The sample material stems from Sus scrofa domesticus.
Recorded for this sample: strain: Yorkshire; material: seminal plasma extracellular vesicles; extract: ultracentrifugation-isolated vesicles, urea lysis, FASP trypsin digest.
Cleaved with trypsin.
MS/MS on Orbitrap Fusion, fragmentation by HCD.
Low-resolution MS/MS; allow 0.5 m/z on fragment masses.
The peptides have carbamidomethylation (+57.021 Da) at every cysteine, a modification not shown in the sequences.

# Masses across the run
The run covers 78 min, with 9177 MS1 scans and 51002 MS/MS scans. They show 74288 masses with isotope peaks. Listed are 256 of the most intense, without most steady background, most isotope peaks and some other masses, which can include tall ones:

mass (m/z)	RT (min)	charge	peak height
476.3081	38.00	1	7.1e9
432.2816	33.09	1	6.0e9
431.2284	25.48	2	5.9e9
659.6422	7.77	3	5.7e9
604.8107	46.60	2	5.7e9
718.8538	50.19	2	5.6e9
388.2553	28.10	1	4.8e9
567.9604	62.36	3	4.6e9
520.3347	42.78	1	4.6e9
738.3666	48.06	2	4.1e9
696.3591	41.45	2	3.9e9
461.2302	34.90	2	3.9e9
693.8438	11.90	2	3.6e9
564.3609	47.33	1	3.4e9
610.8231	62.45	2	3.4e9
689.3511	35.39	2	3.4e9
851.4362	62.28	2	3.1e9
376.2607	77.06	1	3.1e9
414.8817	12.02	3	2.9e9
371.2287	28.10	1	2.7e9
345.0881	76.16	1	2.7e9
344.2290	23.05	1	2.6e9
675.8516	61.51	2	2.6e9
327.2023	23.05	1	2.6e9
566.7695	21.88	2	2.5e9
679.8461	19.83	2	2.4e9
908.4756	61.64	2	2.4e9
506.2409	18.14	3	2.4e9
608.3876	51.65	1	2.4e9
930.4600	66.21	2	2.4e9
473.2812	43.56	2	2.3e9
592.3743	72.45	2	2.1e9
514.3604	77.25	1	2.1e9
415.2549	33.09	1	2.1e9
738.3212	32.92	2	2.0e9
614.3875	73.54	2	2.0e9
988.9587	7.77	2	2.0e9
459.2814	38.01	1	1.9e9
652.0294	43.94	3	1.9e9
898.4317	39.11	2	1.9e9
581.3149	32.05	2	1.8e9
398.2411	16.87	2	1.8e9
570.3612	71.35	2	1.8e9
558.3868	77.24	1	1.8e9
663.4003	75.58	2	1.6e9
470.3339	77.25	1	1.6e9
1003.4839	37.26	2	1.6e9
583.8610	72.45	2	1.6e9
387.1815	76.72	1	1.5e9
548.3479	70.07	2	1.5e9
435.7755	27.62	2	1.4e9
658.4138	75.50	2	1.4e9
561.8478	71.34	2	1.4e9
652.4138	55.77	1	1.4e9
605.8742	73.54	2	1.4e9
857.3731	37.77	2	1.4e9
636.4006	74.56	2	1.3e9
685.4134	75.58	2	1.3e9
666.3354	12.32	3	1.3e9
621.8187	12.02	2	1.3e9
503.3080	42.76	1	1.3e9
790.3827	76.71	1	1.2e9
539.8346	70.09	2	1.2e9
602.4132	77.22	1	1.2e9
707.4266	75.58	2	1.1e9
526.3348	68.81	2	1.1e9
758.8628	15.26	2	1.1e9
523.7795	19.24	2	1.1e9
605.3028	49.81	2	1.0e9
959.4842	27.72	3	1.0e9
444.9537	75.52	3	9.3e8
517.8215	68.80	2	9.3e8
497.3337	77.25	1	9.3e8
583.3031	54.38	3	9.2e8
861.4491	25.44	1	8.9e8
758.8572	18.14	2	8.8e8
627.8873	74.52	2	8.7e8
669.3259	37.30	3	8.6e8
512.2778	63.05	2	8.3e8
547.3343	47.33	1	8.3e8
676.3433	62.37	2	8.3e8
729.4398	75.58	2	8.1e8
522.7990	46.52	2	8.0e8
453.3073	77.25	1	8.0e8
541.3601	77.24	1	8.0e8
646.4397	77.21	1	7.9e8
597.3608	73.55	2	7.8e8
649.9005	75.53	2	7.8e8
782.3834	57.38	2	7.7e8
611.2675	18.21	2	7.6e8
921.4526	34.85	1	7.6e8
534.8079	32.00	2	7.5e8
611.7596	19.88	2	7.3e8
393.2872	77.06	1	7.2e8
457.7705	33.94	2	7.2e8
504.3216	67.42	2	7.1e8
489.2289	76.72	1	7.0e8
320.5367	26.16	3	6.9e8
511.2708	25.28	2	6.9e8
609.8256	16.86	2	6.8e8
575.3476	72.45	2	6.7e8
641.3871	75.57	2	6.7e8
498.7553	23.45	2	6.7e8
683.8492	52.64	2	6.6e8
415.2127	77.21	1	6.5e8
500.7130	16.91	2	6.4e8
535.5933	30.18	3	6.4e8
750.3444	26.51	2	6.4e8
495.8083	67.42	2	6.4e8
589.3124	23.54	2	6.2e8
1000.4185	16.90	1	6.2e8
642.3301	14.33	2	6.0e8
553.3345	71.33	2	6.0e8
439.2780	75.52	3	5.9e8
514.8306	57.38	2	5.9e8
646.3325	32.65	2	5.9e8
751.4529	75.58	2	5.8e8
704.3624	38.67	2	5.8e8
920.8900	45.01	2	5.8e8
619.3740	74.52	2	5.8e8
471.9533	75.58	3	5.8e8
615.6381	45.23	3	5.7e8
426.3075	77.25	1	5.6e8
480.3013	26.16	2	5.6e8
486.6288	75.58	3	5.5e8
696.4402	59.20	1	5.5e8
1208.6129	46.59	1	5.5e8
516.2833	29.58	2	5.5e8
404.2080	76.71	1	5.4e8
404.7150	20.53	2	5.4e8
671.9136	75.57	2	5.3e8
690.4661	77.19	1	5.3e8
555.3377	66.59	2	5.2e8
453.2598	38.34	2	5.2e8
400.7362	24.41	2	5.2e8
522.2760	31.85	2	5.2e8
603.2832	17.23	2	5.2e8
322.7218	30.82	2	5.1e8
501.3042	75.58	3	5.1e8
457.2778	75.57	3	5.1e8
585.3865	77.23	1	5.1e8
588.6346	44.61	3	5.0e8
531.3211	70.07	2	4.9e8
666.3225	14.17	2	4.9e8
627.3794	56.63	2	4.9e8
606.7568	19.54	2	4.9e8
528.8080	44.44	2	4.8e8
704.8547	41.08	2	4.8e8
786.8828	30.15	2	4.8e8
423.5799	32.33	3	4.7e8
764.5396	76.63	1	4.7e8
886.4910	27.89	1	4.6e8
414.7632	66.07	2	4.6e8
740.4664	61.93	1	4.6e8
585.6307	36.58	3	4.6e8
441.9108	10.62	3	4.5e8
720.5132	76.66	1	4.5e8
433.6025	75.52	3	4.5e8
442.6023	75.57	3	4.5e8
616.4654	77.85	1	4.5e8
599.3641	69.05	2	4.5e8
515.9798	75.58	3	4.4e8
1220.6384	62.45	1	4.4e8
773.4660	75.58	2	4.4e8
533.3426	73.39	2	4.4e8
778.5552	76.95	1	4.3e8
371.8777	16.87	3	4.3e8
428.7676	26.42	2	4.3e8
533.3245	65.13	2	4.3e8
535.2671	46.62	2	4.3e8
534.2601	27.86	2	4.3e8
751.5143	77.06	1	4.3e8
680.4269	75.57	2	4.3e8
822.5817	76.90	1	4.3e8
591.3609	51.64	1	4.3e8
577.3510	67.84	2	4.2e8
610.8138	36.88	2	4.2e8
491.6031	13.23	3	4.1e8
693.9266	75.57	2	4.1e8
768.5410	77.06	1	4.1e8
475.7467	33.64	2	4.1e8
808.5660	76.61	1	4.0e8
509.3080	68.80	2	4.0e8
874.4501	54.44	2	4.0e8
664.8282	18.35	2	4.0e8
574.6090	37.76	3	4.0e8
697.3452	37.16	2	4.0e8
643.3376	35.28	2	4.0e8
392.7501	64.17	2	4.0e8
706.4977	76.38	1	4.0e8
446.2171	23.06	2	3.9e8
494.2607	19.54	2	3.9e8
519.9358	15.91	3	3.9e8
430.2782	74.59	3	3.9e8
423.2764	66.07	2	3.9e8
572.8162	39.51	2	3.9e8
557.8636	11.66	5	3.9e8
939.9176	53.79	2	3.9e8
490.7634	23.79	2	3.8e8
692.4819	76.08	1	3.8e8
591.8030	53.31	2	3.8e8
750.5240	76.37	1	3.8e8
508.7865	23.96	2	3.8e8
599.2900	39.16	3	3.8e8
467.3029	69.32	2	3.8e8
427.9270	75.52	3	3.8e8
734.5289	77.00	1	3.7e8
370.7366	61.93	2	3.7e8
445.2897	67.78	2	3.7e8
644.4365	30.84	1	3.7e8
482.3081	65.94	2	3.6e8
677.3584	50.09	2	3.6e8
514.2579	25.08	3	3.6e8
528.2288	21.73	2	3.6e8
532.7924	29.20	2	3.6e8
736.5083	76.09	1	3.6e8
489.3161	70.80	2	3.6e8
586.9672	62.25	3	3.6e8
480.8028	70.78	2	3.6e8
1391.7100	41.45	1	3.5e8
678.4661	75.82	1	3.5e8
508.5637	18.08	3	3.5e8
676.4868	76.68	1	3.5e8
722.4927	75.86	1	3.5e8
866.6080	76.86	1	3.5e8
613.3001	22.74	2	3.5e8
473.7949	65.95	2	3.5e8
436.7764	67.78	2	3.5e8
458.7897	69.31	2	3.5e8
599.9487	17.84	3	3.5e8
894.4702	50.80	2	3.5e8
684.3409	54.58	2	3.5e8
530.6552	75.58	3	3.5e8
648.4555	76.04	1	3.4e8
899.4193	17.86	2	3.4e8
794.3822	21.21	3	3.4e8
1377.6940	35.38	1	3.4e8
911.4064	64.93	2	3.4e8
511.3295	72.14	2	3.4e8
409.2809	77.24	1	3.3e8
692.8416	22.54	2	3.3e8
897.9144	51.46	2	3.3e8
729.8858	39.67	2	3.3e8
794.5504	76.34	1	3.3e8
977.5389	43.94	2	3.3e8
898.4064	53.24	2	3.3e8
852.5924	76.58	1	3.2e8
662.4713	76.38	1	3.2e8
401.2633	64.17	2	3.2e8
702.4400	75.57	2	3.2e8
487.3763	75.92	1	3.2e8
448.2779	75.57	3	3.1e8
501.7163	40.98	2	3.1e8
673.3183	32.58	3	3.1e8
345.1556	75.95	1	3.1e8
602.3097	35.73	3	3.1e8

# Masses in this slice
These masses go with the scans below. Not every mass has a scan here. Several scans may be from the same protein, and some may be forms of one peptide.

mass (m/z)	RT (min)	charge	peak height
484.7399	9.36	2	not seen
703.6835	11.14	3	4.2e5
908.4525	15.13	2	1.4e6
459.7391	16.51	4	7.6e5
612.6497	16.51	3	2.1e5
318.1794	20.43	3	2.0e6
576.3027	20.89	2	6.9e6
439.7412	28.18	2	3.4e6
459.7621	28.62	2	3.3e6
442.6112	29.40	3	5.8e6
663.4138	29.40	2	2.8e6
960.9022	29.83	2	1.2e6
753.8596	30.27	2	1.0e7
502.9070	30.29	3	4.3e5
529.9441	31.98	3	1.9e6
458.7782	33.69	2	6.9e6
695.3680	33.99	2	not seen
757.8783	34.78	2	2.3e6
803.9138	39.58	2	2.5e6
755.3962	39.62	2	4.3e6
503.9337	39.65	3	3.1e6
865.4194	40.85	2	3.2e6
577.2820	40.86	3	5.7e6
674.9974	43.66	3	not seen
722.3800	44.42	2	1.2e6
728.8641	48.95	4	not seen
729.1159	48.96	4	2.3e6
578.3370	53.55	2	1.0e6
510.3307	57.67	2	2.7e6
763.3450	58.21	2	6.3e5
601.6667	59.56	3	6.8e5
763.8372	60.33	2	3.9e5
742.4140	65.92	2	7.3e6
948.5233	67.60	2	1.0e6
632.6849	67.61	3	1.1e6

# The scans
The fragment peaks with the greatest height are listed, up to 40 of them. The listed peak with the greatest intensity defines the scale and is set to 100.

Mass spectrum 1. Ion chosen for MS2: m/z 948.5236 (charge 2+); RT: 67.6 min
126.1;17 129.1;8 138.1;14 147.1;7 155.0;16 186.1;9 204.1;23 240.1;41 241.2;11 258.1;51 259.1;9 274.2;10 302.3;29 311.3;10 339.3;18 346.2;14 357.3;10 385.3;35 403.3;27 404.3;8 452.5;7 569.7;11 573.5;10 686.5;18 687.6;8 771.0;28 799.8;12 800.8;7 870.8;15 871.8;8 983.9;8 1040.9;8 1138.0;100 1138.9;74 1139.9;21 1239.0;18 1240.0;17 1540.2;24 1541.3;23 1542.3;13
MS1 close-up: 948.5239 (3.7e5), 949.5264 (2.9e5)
Potential peptides:
1. EQVPGFTPGLAILQVGNR (0.99)
Source protein: C-1-tetrahydrofolate synthase, cytoplasmic (MTHFD1, A0A8D0SJK3)
Peak annotations: y11 at 1138.0; y11 isotope at 1138.9; b2 at 258.1; b2-H2O at 240.1; y15 at 1540.2; y15 isotope at 1541.3; y6 at 686.5; b3-H2O at 339.3; y12 at 1239.0; y12 isotope at 1240.0; y8 at 870.8; y3 at 346.2; y7 at 799.8; y11++ at 569.7; b3 at 357.3; y5 at 573.5; y10 at 1040.9; y8 isotope at 871.8; y9 at 983.9; y6 isotope at 687.6; y7 isotope at 800.8

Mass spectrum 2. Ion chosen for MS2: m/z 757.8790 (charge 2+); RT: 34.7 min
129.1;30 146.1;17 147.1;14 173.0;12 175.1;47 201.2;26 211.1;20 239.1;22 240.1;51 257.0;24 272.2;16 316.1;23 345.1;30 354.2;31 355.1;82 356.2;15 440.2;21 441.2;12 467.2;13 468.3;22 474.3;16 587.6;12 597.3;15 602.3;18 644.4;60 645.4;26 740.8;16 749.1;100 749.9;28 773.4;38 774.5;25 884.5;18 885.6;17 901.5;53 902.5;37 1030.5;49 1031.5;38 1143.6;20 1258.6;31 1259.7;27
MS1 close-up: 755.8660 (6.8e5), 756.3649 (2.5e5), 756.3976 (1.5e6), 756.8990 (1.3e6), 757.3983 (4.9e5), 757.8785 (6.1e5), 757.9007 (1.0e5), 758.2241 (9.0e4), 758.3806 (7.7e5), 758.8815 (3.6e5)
Potential peptides:
1. QQDLEQEGLEAVR (0.99)
Source protein: Secernin-2 (A0A480VQI9)
Peak annotations: precursor-H2O++ at 749.1; b3-NH3 at 355.1; y6 at 644.4; y8 at 901.5; b2-NH3 at 240.1; y9 at 1030.5; y1 at 175.1; y7 at 773.4; y9 isotope at 1031.5; y8 isotope at 902.5; b3-H2O at 354.2; y11 at 1258.6; y3 at 345.1; precursor-NH3++ at 749.9; y11 isotope at 1259.7; y6 isotope at 645.4; b2 at 257.0; b2-H2O at 239.1; b4-NH3 at 468.3; y10 at 1143.6; y8-NH3 at 884.5; y4 at 474.3; b5-NH3 at 597.3; b3-NH3 isotope at 356.2; b4-H2O at 467.2

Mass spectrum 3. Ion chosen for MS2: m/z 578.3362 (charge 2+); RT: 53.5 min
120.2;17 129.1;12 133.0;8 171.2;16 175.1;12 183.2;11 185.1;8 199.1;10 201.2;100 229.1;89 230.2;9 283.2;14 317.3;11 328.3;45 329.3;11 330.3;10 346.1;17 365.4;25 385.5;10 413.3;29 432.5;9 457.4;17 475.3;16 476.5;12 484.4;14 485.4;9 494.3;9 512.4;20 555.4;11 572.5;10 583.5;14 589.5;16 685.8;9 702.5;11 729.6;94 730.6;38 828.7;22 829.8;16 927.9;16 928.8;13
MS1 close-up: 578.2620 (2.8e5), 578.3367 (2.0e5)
Potential peptides:
1. DIVVPSLN[Deamidated]VAK (0.95)
Source protein: Exocyst complex component 3 (A0A480TWD4)
Peak annotations: a2 at 201.2; y7 at 729.6; b2 at 229.1; b3 at 328.3; y7 isotope at 730.6; y7++ at 365.4; y8 at 828.7; y9 at 927.9; y3 at 317.3; y4 at 432.5

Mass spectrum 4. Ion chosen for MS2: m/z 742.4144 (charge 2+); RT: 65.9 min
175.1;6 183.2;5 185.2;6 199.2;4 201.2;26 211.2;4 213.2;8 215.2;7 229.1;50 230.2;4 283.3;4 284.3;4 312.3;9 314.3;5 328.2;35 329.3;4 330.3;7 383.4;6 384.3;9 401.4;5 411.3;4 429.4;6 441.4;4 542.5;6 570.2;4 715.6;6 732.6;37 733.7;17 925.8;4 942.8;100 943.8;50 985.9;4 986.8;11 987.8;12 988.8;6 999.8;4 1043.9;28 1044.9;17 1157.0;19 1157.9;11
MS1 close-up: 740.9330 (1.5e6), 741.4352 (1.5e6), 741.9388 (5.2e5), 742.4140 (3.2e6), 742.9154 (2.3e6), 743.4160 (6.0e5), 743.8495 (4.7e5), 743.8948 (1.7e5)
Potential peptides:
1. DLVLTPIPSFPER (0.99)
Source protein: Bile acid-CoA:amino acid N-acyltransferase (A0A8D1ZZ19)
Peak annotations: y8 at 942.8; b2 at 229.1; y8 isotope at 943.8; y6 at 732.6; b3 at 328.2; y9 at 1043.9; a2 at 201.2; y10 at 1157.0; y9 isotope at 1044.9; y10 isotope at 1157.9; y3-NH3 at 384.3; b5 at 542.5; y6-NH3 at 715.6; y3-H2O at 383.4; y1 at 175.1; y3 at 401.4; b4 at 441.4; b2-H2O at 211.2

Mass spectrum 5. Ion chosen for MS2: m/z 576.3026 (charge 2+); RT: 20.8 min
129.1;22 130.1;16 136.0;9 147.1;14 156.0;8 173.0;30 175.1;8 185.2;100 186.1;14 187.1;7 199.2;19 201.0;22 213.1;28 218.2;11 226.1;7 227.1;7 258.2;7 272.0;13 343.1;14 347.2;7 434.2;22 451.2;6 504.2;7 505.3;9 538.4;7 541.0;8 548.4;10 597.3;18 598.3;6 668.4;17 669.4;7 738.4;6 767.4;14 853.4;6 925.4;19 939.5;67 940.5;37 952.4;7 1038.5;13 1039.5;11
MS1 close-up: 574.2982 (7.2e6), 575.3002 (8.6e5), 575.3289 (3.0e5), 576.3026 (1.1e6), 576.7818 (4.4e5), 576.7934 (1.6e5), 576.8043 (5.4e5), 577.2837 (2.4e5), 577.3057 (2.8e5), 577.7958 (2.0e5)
Potential peptides:
1. IVGDVAYSEAK (0.99)
Source protein: C-1-tetrahydrofolate synthase, cytoplasmic (MTHFD1, A0A8D0SJK3)
Peak annotations: a2 at 185.2; y9 at 939.5; y9 isotope at 940.5; b2 at 213.1; y4 at 434.2; y2-NH3 at 201.0; y1-H2O at 129.1; y5 at 597.3; y6 at 668.4; y7 at 767.4; y1 at 147.1; y10 at 1038.5; y2 at 218.2; imm(Y) at 136.0; y3 at 347.2; b6-NH3 at 538.4; y6 isotope at 669.4; y5 isotope at 598.3

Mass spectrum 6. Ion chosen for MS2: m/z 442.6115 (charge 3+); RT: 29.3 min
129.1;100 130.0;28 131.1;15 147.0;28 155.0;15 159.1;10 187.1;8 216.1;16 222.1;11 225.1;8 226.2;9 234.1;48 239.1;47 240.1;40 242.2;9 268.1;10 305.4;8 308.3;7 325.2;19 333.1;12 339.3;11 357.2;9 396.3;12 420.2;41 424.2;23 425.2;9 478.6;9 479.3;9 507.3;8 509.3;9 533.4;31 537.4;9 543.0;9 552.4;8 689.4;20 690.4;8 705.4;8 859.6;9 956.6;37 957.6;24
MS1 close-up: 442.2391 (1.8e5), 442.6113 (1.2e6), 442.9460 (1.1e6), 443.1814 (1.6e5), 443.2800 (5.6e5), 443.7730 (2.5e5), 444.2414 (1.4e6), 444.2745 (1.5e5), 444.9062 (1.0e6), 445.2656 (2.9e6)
Potential peptides:
1. IQKPGIGVISVSK (0.99)
Source protein: Bile acid-CoA:amino acid N-acyltransferase (A0A8D1ZZ19)
Peak annotations: y1-H2O at 129.1; y2 at 234.1; y4 at 420.2; y10 at 956.6; y5 at 533.4; y1 at 147.0; y10 isotope at 957.6; y7 at 689.4; y2-H2O at 216.1; y3 at 333.1; y11++ at 543.0; y10++ at 478.6; b2 at 242.2; y9 at 859.6; y7 isotope at 690.4; b2-NH3 at 225.1; b5-NH3 at 507.3

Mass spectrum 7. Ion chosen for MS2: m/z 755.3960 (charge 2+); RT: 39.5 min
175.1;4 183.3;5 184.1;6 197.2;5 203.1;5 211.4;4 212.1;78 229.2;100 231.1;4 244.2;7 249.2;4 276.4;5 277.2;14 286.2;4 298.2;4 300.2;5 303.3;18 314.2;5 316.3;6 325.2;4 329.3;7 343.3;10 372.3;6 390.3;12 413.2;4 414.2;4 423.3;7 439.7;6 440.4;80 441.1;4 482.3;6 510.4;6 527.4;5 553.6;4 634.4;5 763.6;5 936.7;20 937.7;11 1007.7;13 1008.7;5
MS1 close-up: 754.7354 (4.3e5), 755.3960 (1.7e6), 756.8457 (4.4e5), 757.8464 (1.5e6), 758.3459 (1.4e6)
Potential peptides:
1. EFLIAPNHLGDQR (0.90)
Source protein: Maestro heat like repeat family member 2B (MROH2B, A0A8D1GKI3)
Peak annotations: y8 at 936.7; y2 at 303.3; b2 at 277.2; y9 at 1007.7; b3 at 390.3; y8 isotope at 937.7; b3-H2O at 372.3; y9 isotope at 1008.7; y1 at 175.1; a2 at 249.2; y2-NH3 at 286.2

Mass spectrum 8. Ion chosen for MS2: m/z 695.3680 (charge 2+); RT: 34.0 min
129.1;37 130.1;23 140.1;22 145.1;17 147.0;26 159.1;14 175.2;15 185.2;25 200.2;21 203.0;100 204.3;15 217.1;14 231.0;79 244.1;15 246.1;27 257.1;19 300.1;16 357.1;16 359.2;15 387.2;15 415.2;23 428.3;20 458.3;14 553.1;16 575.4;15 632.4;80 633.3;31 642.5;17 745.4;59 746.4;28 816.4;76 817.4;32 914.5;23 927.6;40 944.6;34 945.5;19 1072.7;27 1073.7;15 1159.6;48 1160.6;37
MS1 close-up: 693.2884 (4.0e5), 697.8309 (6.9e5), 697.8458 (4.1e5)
Potential peptides:
1. TESGAQALGSELVK (0.99)
Source protein: Dedicator of cytokinesis 9 (DOCK9, A0A4X1UUE9)
Peak annotations: a2 at 203.0; y6 at 632.4; b2 at 231.0; y8 at 816.4; y7 at 745.4; y12 at 1159.6; y12 isotope at 1160.6; y1-H2O at 129.1; y9 at 944.6; y8 isotope at 817.4; y6 isotope at 633.3; y7 isotope at 746.4; y2 at 246.1; y11 at 1072.7; y1 at 147.0; b5-H2O at 428.3; y9 isotope at 945.5; b4-H2O at 357.1; b3-H2O at 300.1; y3 at 359.2; y11 isotope at 1073.7; y5 at 575.4

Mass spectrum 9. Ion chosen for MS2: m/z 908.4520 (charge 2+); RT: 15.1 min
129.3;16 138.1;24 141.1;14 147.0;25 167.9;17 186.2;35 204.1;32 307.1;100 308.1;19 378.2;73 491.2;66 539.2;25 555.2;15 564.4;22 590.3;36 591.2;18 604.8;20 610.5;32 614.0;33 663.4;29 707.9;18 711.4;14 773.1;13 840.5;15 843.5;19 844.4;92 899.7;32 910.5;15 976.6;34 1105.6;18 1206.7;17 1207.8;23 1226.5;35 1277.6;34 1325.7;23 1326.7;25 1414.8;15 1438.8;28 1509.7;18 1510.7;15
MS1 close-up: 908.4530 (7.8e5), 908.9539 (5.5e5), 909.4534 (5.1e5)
Potential peptides: unassigned

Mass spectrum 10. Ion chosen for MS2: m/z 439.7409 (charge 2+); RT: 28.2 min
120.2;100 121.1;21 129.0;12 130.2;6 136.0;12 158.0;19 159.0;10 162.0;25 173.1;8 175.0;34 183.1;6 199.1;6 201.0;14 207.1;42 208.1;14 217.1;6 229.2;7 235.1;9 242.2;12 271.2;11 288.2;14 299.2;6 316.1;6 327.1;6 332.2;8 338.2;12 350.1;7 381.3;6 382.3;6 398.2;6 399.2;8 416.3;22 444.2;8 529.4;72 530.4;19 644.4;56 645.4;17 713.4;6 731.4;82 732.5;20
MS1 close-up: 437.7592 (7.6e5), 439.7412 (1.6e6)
Potential peptides:
1. FSDIQLR (0.99)
Source protein: C-1-tetrahydrofolate synthase, cytoplasmic (MTHFD1, A0A8D0SJK3)
Peak annotations: y6 at 731.4; y4 at 529.4; y5 at 644.4; a2 at 207.1; y1 at 175.0; y3 at 416.3; y6 isotope at 732.5; y4 isotope at 530.4; y5 isotope at 645.4; y2 at 288.2; y2-NH3 at 271.2; b2 at 235.1; b3-H2O at 332.2; y3-NH3 at 399.2; b3 at 350.1; b2-H2O at 217.1; y6-H2O at 713.4; y3-H2O at 398.2

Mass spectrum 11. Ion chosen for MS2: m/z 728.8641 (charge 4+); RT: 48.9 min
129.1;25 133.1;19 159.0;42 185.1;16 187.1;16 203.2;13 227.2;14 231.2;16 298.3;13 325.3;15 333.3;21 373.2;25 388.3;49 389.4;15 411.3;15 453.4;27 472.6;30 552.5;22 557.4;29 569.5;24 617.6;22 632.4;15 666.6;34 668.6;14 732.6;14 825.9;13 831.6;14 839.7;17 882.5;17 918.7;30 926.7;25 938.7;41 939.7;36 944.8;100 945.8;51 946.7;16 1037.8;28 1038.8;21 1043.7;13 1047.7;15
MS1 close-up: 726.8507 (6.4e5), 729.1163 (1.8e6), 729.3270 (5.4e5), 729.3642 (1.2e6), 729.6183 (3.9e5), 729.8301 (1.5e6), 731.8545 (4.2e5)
Potential peptides:
1. GEWIKPGAVVIDCGINCVPDDTKPSGK (0.90)
Source protein: C-1-tetrahydrofolate synthase, cytoplasmic (MTHFD1, A0A8D0SJK3)
Peak annotations: y9 at 944.8; y9 isotope at 945.8; y4 at 388.3; imm(W) at 159.0; b9 or y17++ at 938.7; b10 or y19++ at 1037.8; b3 at 373.2; b17-H2O++ or y9-H2O at 926.7; y6 at 617.6; b8 at 839.7; b2 at 187.1; y4 isotope at 389.4; y7 at 732.6; y10 at 1043.7

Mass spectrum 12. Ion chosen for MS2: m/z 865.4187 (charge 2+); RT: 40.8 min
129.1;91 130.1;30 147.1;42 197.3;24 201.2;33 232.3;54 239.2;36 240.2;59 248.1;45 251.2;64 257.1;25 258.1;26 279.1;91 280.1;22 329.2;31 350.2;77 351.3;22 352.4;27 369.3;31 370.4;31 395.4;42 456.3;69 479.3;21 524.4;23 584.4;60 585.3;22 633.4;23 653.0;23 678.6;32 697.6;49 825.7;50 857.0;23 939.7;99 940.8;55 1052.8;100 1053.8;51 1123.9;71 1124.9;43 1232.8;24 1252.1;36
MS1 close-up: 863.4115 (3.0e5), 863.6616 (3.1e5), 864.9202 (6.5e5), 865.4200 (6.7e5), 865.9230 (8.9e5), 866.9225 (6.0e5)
Potential peptides:
1. DYAEQALNQLQSHGR (0.99)
Source protein: Bile acid-CoA:amino acid N-acyltransferase (A0A8D1ZZ19)
Peak annotations: y9 at 1052.8; y8 at 939.7; b2 at 279.1; b3 at 350.2; y10 at 1123.9; y4 at 456.3; a2 at 251.2; y5 at 584.4; y8 isotope at 940.8; y2 at 232.3; y9 isotope at 1053.8; y7 at 825.7; y6 at 697.6; y10 isotope at 1124.9; y11 at 1252.1; b6 at 678.6; y3 at 369.3; y3-NH3 at 352.4; y5 isotope at 585.3; b3 isotope at 351.3; b4 at 479.3

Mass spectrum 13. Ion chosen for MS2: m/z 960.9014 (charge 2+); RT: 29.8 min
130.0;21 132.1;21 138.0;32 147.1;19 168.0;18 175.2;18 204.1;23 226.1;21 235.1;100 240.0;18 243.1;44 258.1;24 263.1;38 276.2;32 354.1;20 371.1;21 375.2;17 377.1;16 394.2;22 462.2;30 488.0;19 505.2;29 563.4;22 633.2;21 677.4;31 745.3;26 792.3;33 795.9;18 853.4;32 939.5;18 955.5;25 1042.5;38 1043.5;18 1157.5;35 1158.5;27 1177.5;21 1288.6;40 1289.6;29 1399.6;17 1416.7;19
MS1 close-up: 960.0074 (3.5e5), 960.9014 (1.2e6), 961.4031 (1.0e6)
Potential peptides:
1. DFNQQMDSYDNTSVEK (0.99)
Source protein: Maestro heat like repeat family member 2B (MROH2B, A0A8D1GKI3)
Peak annotations: a2 at 235.1; y11 at 1288.6; b2 at 263.1; y9 at 1042.5; y10 at 1157.5; y7 at 792.3; y2 at 276.2; y6 at 677.4; y4 at 462.2; y11 isotope at 1289.6; b4 at 505.2; y10 isotope at 1158.5; y8 at 955.5; y2-H2O at 258.1; y5 at 563.4; b5 at 633.2; y1-NH3 at 130.0; y12 at 1416.7; y1 at 147.1; y9 isotope at 1043.5; y12-NH3 at 1399.6; y3 at 375.2; b3 at 377.1

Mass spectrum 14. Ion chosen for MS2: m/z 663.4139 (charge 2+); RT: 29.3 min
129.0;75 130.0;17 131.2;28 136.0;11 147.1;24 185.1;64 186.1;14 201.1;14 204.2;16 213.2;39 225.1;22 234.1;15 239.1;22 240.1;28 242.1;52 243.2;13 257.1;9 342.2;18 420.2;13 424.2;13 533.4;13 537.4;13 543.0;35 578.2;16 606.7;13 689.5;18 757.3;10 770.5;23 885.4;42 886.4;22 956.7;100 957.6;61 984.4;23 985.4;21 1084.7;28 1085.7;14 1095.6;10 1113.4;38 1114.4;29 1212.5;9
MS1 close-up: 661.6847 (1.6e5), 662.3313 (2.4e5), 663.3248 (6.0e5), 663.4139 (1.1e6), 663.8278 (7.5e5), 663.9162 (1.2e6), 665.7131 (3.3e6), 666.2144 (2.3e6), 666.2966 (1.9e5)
Same neutral mass as scan 6, in a different charge state and at about the same time. Recurring here: scan 6's b2, y1, y2, y4, y5, y7, y10 and y11++.
Potential peptides:
1. IQKPGIGVISVSK (0.99)
Source protein: Bile acid-CoA:amino acid N-acyltransferase (A0A8D1ZZ19)
Peak annotations: y10 at 956.7; y1-H2O at 129.0; y10 isotope at 957.6; b2 at 242.1; y11++ at 543.0; y11 at 1084.7; y1 at 147.1; b2-NH3 at 225.1; a3 at 342.2; y7 at 689.5; y2 at 234.1; y11 isotope at 1085.7; y4 at 420.2; y5 at 533.4; y12 at 1212.5

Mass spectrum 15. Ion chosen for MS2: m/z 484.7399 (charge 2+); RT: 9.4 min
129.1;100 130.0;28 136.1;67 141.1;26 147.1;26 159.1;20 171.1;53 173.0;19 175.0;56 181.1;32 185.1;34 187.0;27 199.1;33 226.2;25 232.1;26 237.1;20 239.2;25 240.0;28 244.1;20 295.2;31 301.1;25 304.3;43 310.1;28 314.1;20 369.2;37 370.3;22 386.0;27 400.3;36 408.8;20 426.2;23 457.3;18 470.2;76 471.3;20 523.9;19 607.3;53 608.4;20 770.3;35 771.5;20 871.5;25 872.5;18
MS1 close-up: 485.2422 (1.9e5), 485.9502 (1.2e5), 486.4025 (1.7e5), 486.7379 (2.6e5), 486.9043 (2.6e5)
Potential peptides: unidentified

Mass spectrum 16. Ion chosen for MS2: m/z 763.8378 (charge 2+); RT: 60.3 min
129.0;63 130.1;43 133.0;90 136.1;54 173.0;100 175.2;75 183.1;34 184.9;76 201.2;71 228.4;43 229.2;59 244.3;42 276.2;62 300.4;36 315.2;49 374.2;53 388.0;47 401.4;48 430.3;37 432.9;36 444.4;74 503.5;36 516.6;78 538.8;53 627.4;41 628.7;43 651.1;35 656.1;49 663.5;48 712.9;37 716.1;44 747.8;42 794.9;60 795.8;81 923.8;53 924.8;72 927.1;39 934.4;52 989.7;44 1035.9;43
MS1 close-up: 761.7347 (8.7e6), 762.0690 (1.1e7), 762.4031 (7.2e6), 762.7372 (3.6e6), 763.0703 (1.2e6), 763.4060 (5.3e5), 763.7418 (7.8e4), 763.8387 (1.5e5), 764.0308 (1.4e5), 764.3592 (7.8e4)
Potential peptides:
1. AEDCQEMFN[Deamidated]LLR (0.98)
Source protein: Maestro heat like repeat family member 2B (MROH2B, A0A8D1GKI3)
Peak annotations: y4 at 516.6; y1 at 175.2; b2 at 201.2; y7 at 923.8; y5 at 663.5; y3 at 401.4; b2-H2O at 183.1

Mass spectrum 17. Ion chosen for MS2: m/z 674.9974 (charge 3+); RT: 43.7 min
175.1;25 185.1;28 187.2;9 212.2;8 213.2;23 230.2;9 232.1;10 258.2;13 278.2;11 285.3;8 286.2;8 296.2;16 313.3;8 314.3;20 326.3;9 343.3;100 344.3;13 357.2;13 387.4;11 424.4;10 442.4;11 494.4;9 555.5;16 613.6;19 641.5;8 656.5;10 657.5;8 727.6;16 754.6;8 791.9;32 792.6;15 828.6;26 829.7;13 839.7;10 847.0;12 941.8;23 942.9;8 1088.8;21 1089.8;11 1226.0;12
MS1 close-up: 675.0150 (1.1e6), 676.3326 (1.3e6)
Potential peptides:
1. DPTQPCVHFLTATPDPAR (0.99)
Source protein: Secernin-2 (A0A480VQI9)
Peak annotations: y3 at 343.3; y14++ at 791.9; y8 at 828.6; y9 at 941.8; b2 at 213.2; y10 at 1088.8; b3 at 314.3; y11++ at 613.6; y7 at 727.6; y5 at 555.5; y8 isotope at 829.7; y11 at 1226.0; y10 isotope at 1089.8; b4 at 442.4; y6 at 656.5; b4-H2O at 424.4; y3-NH3 at 326.3; y9 isotope at 942.9

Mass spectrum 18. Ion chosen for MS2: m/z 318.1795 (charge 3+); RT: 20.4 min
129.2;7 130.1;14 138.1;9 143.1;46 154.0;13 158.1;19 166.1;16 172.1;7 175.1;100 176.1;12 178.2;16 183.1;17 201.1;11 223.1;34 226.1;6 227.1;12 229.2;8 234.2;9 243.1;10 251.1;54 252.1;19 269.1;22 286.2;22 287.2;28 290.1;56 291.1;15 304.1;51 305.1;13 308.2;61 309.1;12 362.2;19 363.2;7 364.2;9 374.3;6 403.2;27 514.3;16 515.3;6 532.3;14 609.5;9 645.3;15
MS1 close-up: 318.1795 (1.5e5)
Potential peptides:
1. GIHLEVER (0.95)
Source protein: Maestro heat like repeat family member 2B (MROH2B, A0A8D1GKI3)
Peak annotations: y1 at 175.1; b3 at 308.2; b3-H2O at 290.1; y2 at 304.1; a2 at 143.1; y3 at 403.2; y2-H2O at 286.2; y1-NH3 at 158.1; y4-H2O at 514.3; y5 at 645.3; y4 or b5-H2O at 532.3; y4-H2O isotope at 515.3

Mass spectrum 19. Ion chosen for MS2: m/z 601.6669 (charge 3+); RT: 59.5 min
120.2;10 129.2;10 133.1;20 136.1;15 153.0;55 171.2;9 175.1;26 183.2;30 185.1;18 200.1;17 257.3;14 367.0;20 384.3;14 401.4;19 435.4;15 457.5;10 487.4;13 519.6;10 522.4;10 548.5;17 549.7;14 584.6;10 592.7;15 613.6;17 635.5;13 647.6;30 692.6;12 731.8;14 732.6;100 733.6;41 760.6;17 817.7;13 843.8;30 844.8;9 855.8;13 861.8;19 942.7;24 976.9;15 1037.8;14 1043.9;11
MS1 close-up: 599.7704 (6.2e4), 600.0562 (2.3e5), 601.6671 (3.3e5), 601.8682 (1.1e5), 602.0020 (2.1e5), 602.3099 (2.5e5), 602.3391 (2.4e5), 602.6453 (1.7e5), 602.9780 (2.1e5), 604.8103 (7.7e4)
Against scan 4, this peptide measures about 319.16 Da heavier. Recurring here: scan 4's y3, y6 and y8. Shifted by that mass: scan 4's b3 to 647.6 (b5 here), b4 to 760.6 (b6 here), b5 to 861.8 (b7 here).
Potential peptides:
1. YRDLVLTPIPSFPER (0.99)
Source protein: Bile acid-CoA:amino acid N-acyltransferase (A0A8D1ZZ19)
Peak annotations: y6 at 732.6; y2++ at 153.0; y6 isotope at 733.6; b5 at 647.6; y8 at 942.7; y6++ at 367.0; y3 at 401.4; b7 at 861.8; y4 or b4 at 548.5; b6 at 760.6; b3 at 435.4; y3-NH3 at 384.3; y5 at 635.5; y9++ at 522.4; imm(F) at 120.2

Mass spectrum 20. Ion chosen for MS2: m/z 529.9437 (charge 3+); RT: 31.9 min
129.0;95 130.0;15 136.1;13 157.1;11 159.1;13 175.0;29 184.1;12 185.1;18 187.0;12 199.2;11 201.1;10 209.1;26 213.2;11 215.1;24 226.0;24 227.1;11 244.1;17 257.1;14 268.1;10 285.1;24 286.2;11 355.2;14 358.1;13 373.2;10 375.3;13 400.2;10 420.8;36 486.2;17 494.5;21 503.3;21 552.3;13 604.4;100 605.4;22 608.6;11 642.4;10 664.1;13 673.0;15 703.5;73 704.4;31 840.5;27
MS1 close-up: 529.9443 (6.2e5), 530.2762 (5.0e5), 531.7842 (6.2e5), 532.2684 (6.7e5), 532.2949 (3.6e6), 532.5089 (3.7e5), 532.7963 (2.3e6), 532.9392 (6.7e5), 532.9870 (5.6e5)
Potential peptides:
1. DKEIDFHVTQSLR (0.99)
Source protein: Maestro heat like repeat family member 2B (MROH2B, A0A8D1GKI3)
Peak annotations: y5 at 604.4; y6 at 703.5; y7++ at 420.8; y6 isotope at 704.4; y1 at 175.0; y7 at 840.5; b2-H2O at 226.0; y5 isotope at 605.4; y4 at 503.3; y8++ at 494.5; b4 at 486.2; b2 at 244.1; y11++ at 673.0; b3-H2O at 355.2; y3 at 375.3; y3-NH3 at 358.1; b3++ at 187.0; y10++ at 608.6; y1-H2O at 157.1; b3 at 373.2

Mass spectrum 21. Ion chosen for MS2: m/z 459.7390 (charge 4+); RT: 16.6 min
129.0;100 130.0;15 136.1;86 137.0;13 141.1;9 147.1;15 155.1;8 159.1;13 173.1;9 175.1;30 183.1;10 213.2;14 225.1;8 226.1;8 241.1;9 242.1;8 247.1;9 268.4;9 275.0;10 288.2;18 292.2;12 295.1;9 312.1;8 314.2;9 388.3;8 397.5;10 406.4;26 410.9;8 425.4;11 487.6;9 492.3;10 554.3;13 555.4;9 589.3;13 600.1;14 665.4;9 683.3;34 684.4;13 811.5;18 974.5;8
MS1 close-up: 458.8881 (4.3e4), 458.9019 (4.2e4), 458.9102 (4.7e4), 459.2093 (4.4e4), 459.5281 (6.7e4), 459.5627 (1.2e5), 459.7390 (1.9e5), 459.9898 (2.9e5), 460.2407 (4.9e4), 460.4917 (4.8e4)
Potential peptides:
1. YKEEAQLYKEEHLR (0.99)
Source protein: Exocyst complex component 3 (A0A480TWD4)
Peak annotations: imm(Y) at 136.1; y5 at 683.3; y1 at 175.1; y6 at 811.5; y2 at 288.2; y3++ at 213.2; y5 isotope at 684.4; y4 at 554.3; b2 at 292.2; y3 at 425.4; y7++ at 487.6; y5-H2O at 665.4; y7 at 974.5

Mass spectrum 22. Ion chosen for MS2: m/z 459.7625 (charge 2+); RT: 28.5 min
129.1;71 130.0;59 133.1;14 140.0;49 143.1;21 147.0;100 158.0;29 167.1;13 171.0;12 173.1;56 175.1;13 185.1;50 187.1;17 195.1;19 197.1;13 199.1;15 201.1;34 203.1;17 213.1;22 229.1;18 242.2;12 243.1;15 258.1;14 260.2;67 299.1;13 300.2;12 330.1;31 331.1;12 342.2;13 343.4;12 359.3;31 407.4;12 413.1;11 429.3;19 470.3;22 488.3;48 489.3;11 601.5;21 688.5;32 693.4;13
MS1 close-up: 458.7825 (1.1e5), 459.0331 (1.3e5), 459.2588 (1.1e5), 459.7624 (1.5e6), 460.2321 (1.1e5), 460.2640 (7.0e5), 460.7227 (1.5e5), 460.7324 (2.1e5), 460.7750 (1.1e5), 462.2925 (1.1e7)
Potential peptides:
1. ETSLEVLK (0.99)
Source protein: Maestro heat like repeat family member 2B (MROH2B, A0A8D1GKI3)
Peak annotations: y1 at 147.0; y1-H2O at 129.1; y2 at 260.2; y4 at 488.3; y6 at 688.5; y3 at 359.3; y4-H2O at 470.3; b2-H2O at 213.1; y5 at 601.5; a2 at 203.1; y2-NH3 at 243.1; y2-H2O at 242.2; b4-H2O at 413.1; y4 isotope at 489.3

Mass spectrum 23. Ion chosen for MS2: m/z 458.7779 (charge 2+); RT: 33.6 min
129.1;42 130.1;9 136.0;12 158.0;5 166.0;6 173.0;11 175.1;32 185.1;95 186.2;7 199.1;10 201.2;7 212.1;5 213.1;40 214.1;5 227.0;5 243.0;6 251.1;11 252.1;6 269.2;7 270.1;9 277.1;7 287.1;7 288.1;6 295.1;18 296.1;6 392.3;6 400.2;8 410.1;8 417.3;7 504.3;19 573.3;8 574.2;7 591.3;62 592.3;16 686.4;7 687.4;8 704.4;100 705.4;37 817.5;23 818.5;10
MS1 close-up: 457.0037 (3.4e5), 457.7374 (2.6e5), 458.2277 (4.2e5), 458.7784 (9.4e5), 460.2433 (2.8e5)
Potential peptides:
1. VLLSSLER (0.99)
Source protein: C-1-tetrahydrofolate synthase, cytoplasmic (MTHFD1, A0A8D0SJK3)
Peak annotations: y6 at 704.4; a2 at 185.1; y5 at 591.3; b2 at 213.1; y6 isotope at 705.4; y1 at 175.1; y7 at 817.5; y4 at 504.3; y5 isotope at 592.3; y7 isotope at 818.5; y5-H2O at 573.3; y6-NH3 at 687.4; y3 at 417.3; y6-H2O at 686.4; y1-NH3 at 158.0

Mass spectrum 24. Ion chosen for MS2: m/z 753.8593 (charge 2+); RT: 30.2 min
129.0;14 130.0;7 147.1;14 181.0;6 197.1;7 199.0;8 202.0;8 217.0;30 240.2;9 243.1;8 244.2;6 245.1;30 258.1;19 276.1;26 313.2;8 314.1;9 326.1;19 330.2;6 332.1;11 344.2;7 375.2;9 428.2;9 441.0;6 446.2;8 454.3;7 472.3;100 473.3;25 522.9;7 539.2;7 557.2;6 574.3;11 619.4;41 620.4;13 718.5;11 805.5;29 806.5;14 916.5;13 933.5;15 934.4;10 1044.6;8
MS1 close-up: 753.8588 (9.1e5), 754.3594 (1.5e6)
Potential peptides:
1. DESNQQSVFPVEK (0.99)
Source protein: Bile acid-CoA:amino acid N-acyltransferase (A0A8D1ZZ19)
Peak annotations: y4 at 472.3; y5 at 619.4; a2 at 217.0; b2 at 245.1; y7 at 805.5; y2 at 276.1; y4 isotope at 473.3; y2-H2O at 258.1; y8 at 933.5; y1 at 147.1; y1-H2O at 129.0; y7 isotope at 806.5; y8-NH3 at 916.5; y5 isotope at 620.4; b5 at 574.3; b3 at 332.1; y6 at 718.5; y8 isotope at 934.4; b3-H2O at 314.1; b4-H2O at 428.2; y3 at 375.2; y9-NH3 at 1044.6; b4 at 446.2; y4-H2O at 454.3; b5-NH3 at 557.2

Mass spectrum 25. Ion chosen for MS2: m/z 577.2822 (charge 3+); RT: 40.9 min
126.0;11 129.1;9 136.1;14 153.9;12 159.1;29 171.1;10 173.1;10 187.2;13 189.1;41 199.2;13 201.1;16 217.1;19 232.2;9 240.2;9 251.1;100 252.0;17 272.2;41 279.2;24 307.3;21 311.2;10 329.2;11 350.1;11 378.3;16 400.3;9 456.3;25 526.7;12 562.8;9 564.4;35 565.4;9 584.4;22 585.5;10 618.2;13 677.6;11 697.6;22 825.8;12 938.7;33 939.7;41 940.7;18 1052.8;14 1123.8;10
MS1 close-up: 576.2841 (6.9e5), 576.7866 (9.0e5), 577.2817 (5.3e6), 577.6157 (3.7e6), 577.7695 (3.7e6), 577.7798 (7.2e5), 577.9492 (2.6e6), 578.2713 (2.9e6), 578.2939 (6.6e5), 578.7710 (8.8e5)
The same neutral mass as scan 12, in a different charge state and at about the same time. Shared peaks include that scan's y2, y4, y5, y6, y7, y8, y9 and y10.
Potential peptides:
1. DYAEQALNQLQSHGR (0.99)
Source protein: Bile acid-CoA:amino acid N-acyltransferase (A0A8D1ZZ19)
Peak annotations: a2 at 251.1; y8 at 939.7; y4 at 456.3; b2 at 279.2; y5 at 584.4; y6 at 697.6; y8 isotope at 940.7; y9 at 1052.8; imm(Y) at 136.1; y7 at 825.8; b3 at 350.1; y5 isotope at 585.5; y10 at 1123.8; y2 at 232.2

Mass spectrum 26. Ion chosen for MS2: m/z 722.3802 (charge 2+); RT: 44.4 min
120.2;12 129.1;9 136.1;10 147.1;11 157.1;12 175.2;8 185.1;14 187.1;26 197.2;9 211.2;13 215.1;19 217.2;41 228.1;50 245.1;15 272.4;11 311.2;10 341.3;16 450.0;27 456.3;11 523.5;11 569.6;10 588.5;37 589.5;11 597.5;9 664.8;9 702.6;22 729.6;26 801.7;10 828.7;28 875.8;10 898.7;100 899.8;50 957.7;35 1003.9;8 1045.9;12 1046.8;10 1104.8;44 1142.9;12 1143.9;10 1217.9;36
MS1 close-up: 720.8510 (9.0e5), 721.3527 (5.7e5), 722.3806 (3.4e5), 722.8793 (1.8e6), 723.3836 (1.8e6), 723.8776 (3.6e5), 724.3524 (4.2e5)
Potential peptides:
1. DVSPFPVNPGSTVK (0.99)
Source protein: Dedicator of cytokinesis 9 (DOCK9, A0A4X1UUE9)
Peak annotations: y9 at 898.7; y9 isotope at 899.8; y6 at 588.5; y9++ at 450.0; a2 at 187.1; y7 at 702.6; b2 at 215.1; y10 at 1045.9; imm(F) at 120.2; y11 at 1142.9; y1 at 147.1; y10++ at 523.5; y6 isotope at 589.5; y11 isotope at 1143.9; y8 at 801.7; b2-H2O at 197.2

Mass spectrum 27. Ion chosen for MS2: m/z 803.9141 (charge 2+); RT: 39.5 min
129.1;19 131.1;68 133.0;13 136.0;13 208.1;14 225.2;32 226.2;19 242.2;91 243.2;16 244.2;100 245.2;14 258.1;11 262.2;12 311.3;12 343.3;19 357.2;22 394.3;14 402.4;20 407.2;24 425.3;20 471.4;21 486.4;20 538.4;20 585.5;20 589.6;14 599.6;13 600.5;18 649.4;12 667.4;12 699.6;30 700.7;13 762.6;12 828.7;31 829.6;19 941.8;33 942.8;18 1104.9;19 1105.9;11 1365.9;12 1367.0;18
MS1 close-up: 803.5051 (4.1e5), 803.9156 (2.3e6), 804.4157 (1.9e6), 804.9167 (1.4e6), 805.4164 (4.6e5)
Potential peptides:
1. LQCTYIEVEQVPK (0.99)
Source protein: Secernin-2 (A0A480VQI9)
Peak annotations: y2 at 244.2; b2 at 242.2; y8 at 941.8; b2-NH3 at 225.2; y7 at 828.7; y6 at 699.6; y4 at 471.4; b4-NH3 at 486.4; b3 at 402.4; y7 isotope at 829.6; y3 at 343.3; y9 at 1104.9; y5 at 600.5; y8 isotope at 942.8; y6 isotope at 700.7; b6-NH3 at 762.6; b5-NH3 at 649.4; y11 at 1365.9; y9 isotope at 1105.9

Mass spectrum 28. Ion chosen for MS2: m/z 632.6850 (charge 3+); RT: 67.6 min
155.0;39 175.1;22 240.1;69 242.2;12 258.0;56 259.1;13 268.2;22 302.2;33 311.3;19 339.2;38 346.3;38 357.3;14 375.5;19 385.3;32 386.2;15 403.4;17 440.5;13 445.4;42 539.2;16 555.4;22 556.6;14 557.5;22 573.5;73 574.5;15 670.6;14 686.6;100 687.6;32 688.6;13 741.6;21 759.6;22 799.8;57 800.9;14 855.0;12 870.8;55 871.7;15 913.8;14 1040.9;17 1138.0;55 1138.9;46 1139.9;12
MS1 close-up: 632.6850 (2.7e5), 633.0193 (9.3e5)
Same neutral mass as scan 1, in a different charge state and at about the same time. The peaks in common include that scan's b3, y3, y5, y6, y7, y8, y10 and y11.
Potential peptides:
1. EQVPGFTPGLAILQVGNR (0.99)
Source protein: C-1-tetrahydrofolate synthase, cytoplasmic (MTHFD1, A0A8D0SJK3)
Peak annotations: y6 at 686.6; y5 at 573.5; y7 at 799.8; y11 at 1138.0; y8 at 870.8; y11 isotope at 1138.9; y4 at 445.4; y3 at 346.3; y6 isotope at 687.6; b7 at 759.6; y5-H2O at 555.4; y1 at 175.1; b7-H2O at 741.6; y10 at 1040.9; y5 isotope at 574.5; y8 isotope at 871.7; b3 at 357.3; y7 isotope at 800.9; b9 at 913.8

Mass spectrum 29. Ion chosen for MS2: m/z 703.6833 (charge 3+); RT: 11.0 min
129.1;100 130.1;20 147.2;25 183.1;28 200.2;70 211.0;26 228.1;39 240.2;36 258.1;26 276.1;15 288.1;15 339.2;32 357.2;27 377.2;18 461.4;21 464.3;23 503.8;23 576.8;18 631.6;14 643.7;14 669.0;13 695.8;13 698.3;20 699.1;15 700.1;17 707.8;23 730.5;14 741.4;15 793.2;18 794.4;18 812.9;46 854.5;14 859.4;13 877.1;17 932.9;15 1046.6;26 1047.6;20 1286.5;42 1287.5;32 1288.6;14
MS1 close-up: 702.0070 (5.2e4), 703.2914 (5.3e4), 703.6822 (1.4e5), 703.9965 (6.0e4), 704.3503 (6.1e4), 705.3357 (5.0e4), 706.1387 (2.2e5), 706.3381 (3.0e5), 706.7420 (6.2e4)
Potential peptides:
1. NLEKPIKPNSEEHEMGEK (0.99)
Source protein: Maestro heat like repeat family member 2B (MROH2B, A0A8D1GKI3)
Peak annotations: y1-H2O at 129.1; a2 at 200.2; y14++ at 812.9; y11 at 1286.5; b2 at 228.1; b3-H2O at 339.2; y11 isotope at 1287.5; b3 at 357.2; y2-H2O at 258.1; y1 at 147.2; y12++ at 707.8; y4 at 464.3; y15++ at 877.1; y2 at 276.1; y6 at 730.5; y11++ at 643.7; y7 at 859.4

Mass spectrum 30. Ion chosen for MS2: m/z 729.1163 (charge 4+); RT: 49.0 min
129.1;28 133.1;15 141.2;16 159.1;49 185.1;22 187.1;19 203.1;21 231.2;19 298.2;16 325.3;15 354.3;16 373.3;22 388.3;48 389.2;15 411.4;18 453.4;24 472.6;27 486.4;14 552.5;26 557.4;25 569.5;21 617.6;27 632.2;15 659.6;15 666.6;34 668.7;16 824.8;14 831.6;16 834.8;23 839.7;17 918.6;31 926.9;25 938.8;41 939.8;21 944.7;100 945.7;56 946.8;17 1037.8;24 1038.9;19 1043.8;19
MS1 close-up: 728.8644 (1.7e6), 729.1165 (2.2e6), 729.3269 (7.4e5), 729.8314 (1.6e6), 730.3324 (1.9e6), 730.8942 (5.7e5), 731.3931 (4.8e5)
Potential peptides:
1. GEWIKPGAVVIDCGINCVPDDTKPSGK picked at isotope +1 (0.90)
Source protein: C-1-tetrahydrofolate synthase, cytoplasmic (MTHFD1, A0A8D0SJK3)
Peak annotations: y9 at 944.7; y9 isotope at 945.7; imm(W) at 159.1; y4 at 388.3; y17++ or b9 at 938.8; y6 at 617.6; b10 or y19++ at 1037.8; b3 at 373.3; y10 at 1043.8; b8 at 839.7; y4 isotope at 389.2; b4 at 486.4; y15++ at 824.8

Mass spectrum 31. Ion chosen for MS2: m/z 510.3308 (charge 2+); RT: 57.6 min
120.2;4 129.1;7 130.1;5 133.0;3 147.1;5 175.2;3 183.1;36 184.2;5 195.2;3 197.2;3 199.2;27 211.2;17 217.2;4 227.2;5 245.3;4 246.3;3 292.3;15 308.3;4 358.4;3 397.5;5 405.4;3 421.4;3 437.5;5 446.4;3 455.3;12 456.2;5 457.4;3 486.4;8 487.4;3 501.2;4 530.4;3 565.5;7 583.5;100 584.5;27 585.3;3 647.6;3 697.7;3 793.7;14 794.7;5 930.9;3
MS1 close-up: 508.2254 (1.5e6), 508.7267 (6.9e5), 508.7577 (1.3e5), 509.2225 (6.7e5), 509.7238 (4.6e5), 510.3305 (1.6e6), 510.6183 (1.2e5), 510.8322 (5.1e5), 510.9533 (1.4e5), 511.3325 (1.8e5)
Potential peptides:
1. LLPLPPLEK (0.98)
Source protein: Maestro heat like repeat family member 2B (MROH2B, A0A8D1GKI3)
Peak annotations: y5 at 583.5; y5 isotope at 584.5; a2 at 199.2; y5++ at 292.3; y7 at 793.7; y4 at 486.4; y5-H2O at 565.5; b2 at 227.2; b4 at 437.5; y7++ at 397.5; y1 at 147.1; y7 isotope at 794.7; y4 isotope at 487.4

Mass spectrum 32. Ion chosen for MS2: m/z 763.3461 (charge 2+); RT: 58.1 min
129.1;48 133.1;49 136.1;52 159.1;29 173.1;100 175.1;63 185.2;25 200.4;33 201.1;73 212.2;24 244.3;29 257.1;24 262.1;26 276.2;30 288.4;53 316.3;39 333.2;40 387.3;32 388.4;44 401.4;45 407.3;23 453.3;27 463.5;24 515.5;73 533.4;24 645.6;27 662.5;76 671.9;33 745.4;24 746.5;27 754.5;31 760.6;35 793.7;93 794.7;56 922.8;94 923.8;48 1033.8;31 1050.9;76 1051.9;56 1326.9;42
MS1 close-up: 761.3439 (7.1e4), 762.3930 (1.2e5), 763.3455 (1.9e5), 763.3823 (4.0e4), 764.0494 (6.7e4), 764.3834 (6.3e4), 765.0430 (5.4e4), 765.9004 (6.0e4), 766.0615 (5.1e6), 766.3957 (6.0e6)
Against scan 16, this peptide measures about 0.98 Da lighter. The peaks in common include that scan's b2, y1 and y3.
Potential peptides:
1. AEDCQEMFNLLR (0.99)
Source protein: Maestro heat like repeat family member 2B (MROH2B, A0A8D1GKI3)
Peak annotations: a2 at 173.1; y7 at 922.8; y6 at 793.7; y5 at 662.5; y8 at 1050.9; b2 at 201.1; y4 at 515.5; y1 at 175.1; y8 isotope at 1051.9; y6 isotope at 794.7; y2 at 288.4; y7 isotope at 923.8; y3 at 401.4; b3 at 316.3; precursor-H2O++ at 754.5; y5-NH3 at 645.6

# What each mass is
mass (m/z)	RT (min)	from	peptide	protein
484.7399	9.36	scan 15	unassigned	-
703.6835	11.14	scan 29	NLEKPIKPNSEEHEMGEK	MROH2B
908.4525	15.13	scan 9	unassigned	-
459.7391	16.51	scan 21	YKEEAQLYKEEHLR	Exocyst complex component 3 (A0A480TWD4)
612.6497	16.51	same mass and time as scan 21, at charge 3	YKEEAQLYKEEHLR	Exocyst complex component 3 (A0A480TWD4)
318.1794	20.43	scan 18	GIHLEVER	MROH2B
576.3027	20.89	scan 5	IVGDVAYSEAK	MTHFD1
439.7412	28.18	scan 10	FSDIQLR	MTHFD1
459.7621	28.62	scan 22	ETSLEVLK	MROH2B
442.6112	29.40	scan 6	IQKPGIGVISVSK	Bile acid-CoA:amino acid N-acyltransferase (A0A8D1ZZ19)
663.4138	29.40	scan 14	IQKPGIGVISVSK	Bile acid-CoA:amino acid N-acyltransferase (A0A8D1ZZ19)
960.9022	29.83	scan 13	DFNQQMDSYDNTSVEK	MROH2B
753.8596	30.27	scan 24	DESNQQSVFPVEK	Bile acid-CoA:amino acid N-acyltransferase (A0A8D1ZZ19)
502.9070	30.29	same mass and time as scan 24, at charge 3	DESNQQSVFPVEK	Bile acid-CoA:amino acid N-acyltransferase (A0A8D1ZZ19)
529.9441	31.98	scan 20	DKEIDFHVTQSLR	MROH2B
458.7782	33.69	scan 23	VLLSSLER	MTHFD1
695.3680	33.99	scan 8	TESGAQALGSELVK	DOCK9
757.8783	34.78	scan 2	QQDLEQEGLEAVR	Secernin-2 (A0A480VQI9)
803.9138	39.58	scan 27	LQCTYIEVEQVPK	Secernin-2 (A0A480VQI9)
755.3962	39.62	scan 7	EFLIAPNHLGDQR	MROH2B
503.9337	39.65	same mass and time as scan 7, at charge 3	EFLIAPNHLGDQR	MROH2B
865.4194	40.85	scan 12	DYAEQALNQLQSHGR	Bile acid-CoA:amino acid N-acyltransferase (A0A8D1ZZ19)
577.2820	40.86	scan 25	DYAEQALNQLQSHGR	Bile acid-CoA:amino acid N-acyltransferase (A0A8D1ZZ19)
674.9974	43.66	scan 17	DPTQPCVHFLTATPDPAR	Secernin-2 (A0A480VQI9)
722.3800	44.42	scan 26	DVSPFPVNPGSTVK	DOCK9
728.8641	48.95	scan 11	GEWIKPGAVVIDCGINCVPDDTKPSGK	MTHFD1
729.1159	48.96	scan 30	GEWIKPGAVVIDCGINCVPDDTKPSGK picked at isotope +1	MTHFD1
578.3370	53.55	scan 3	DIVVPSLN[Deamidated]VAK	Exocyst complex component 3 (A0A480TWD4)
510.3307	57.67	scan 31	LLPLPPLEK	MROH2B
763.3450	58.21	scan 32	AEDCQEMFNLLR	MROH2B
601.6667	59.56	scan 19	YRDLVLTPIPSFPER	Bile acid-CoA:amino acid N-acyltransferase (A0A8D1ZZ19)
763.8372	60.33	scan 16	AEDCQEMFN[Deamidated]LLR	MROH2B
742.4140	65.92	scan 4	DLVLTPIPSFPER	Bile acid-CoA:amino acid N-acyltransferase (A0A8D1ZZ19)
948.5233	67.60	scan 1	EQVPGFTPGLAILQVGNR	MTHFD1
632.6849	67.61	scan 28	EQVPGFTPGLAILQVGNR	MTHFD1

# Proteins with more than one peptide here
- Scans 1, 5, 10, 11, 23, 28 and 30: 5 peptides of C-1-tetrahydrofolate synthase, cytoplasmic (MTHFD1, A0A8D0SJK3). These scans cover residues 29-46, 224-250, 252-262, 355-362 and 489-495 of its 982 residues.
- Scans 2, 17 and 27: 3 peptides of Secernin-2 (A0A480VQI9). These scans cover residues 71-83, 310-327 and 397-409 of its 439 residues.
- Scans 3 and 21: 2 peptides of Exocyst complex component 3 (A0A480TWD4). These scans cover residues 465-478 and 732-742 of its 745 residues.
- Scans 4, 6, 12, 14, 19, 24 and 25: 5 peptides of Bile acid-CoA:amino acid N-acyltransferase (A0A8D1ZZ19). These scans cover residues 223-235, 269-283, 303-315 and 335-349 of its 423 residues.
- Scans 7, 13, 16, 18, 20, 22, 29, 31 and 32: 8 peptides of Maestro heat like repeat family member 2B (MROH2B, A0A8D1GKI3). These scans cover residues 243-255, 409-426, 430-437, 597-612, 638-650, 836-844, 883-894 and 962-969 of its 1586 residues.
- Scans 8 and 26: 2 peptides of Dedicator of cytokinesis 9 (DOCK9, A0A4X1UUE9). These scans cover residues 1032-1045 and 1392-1405 of its 2305 residues.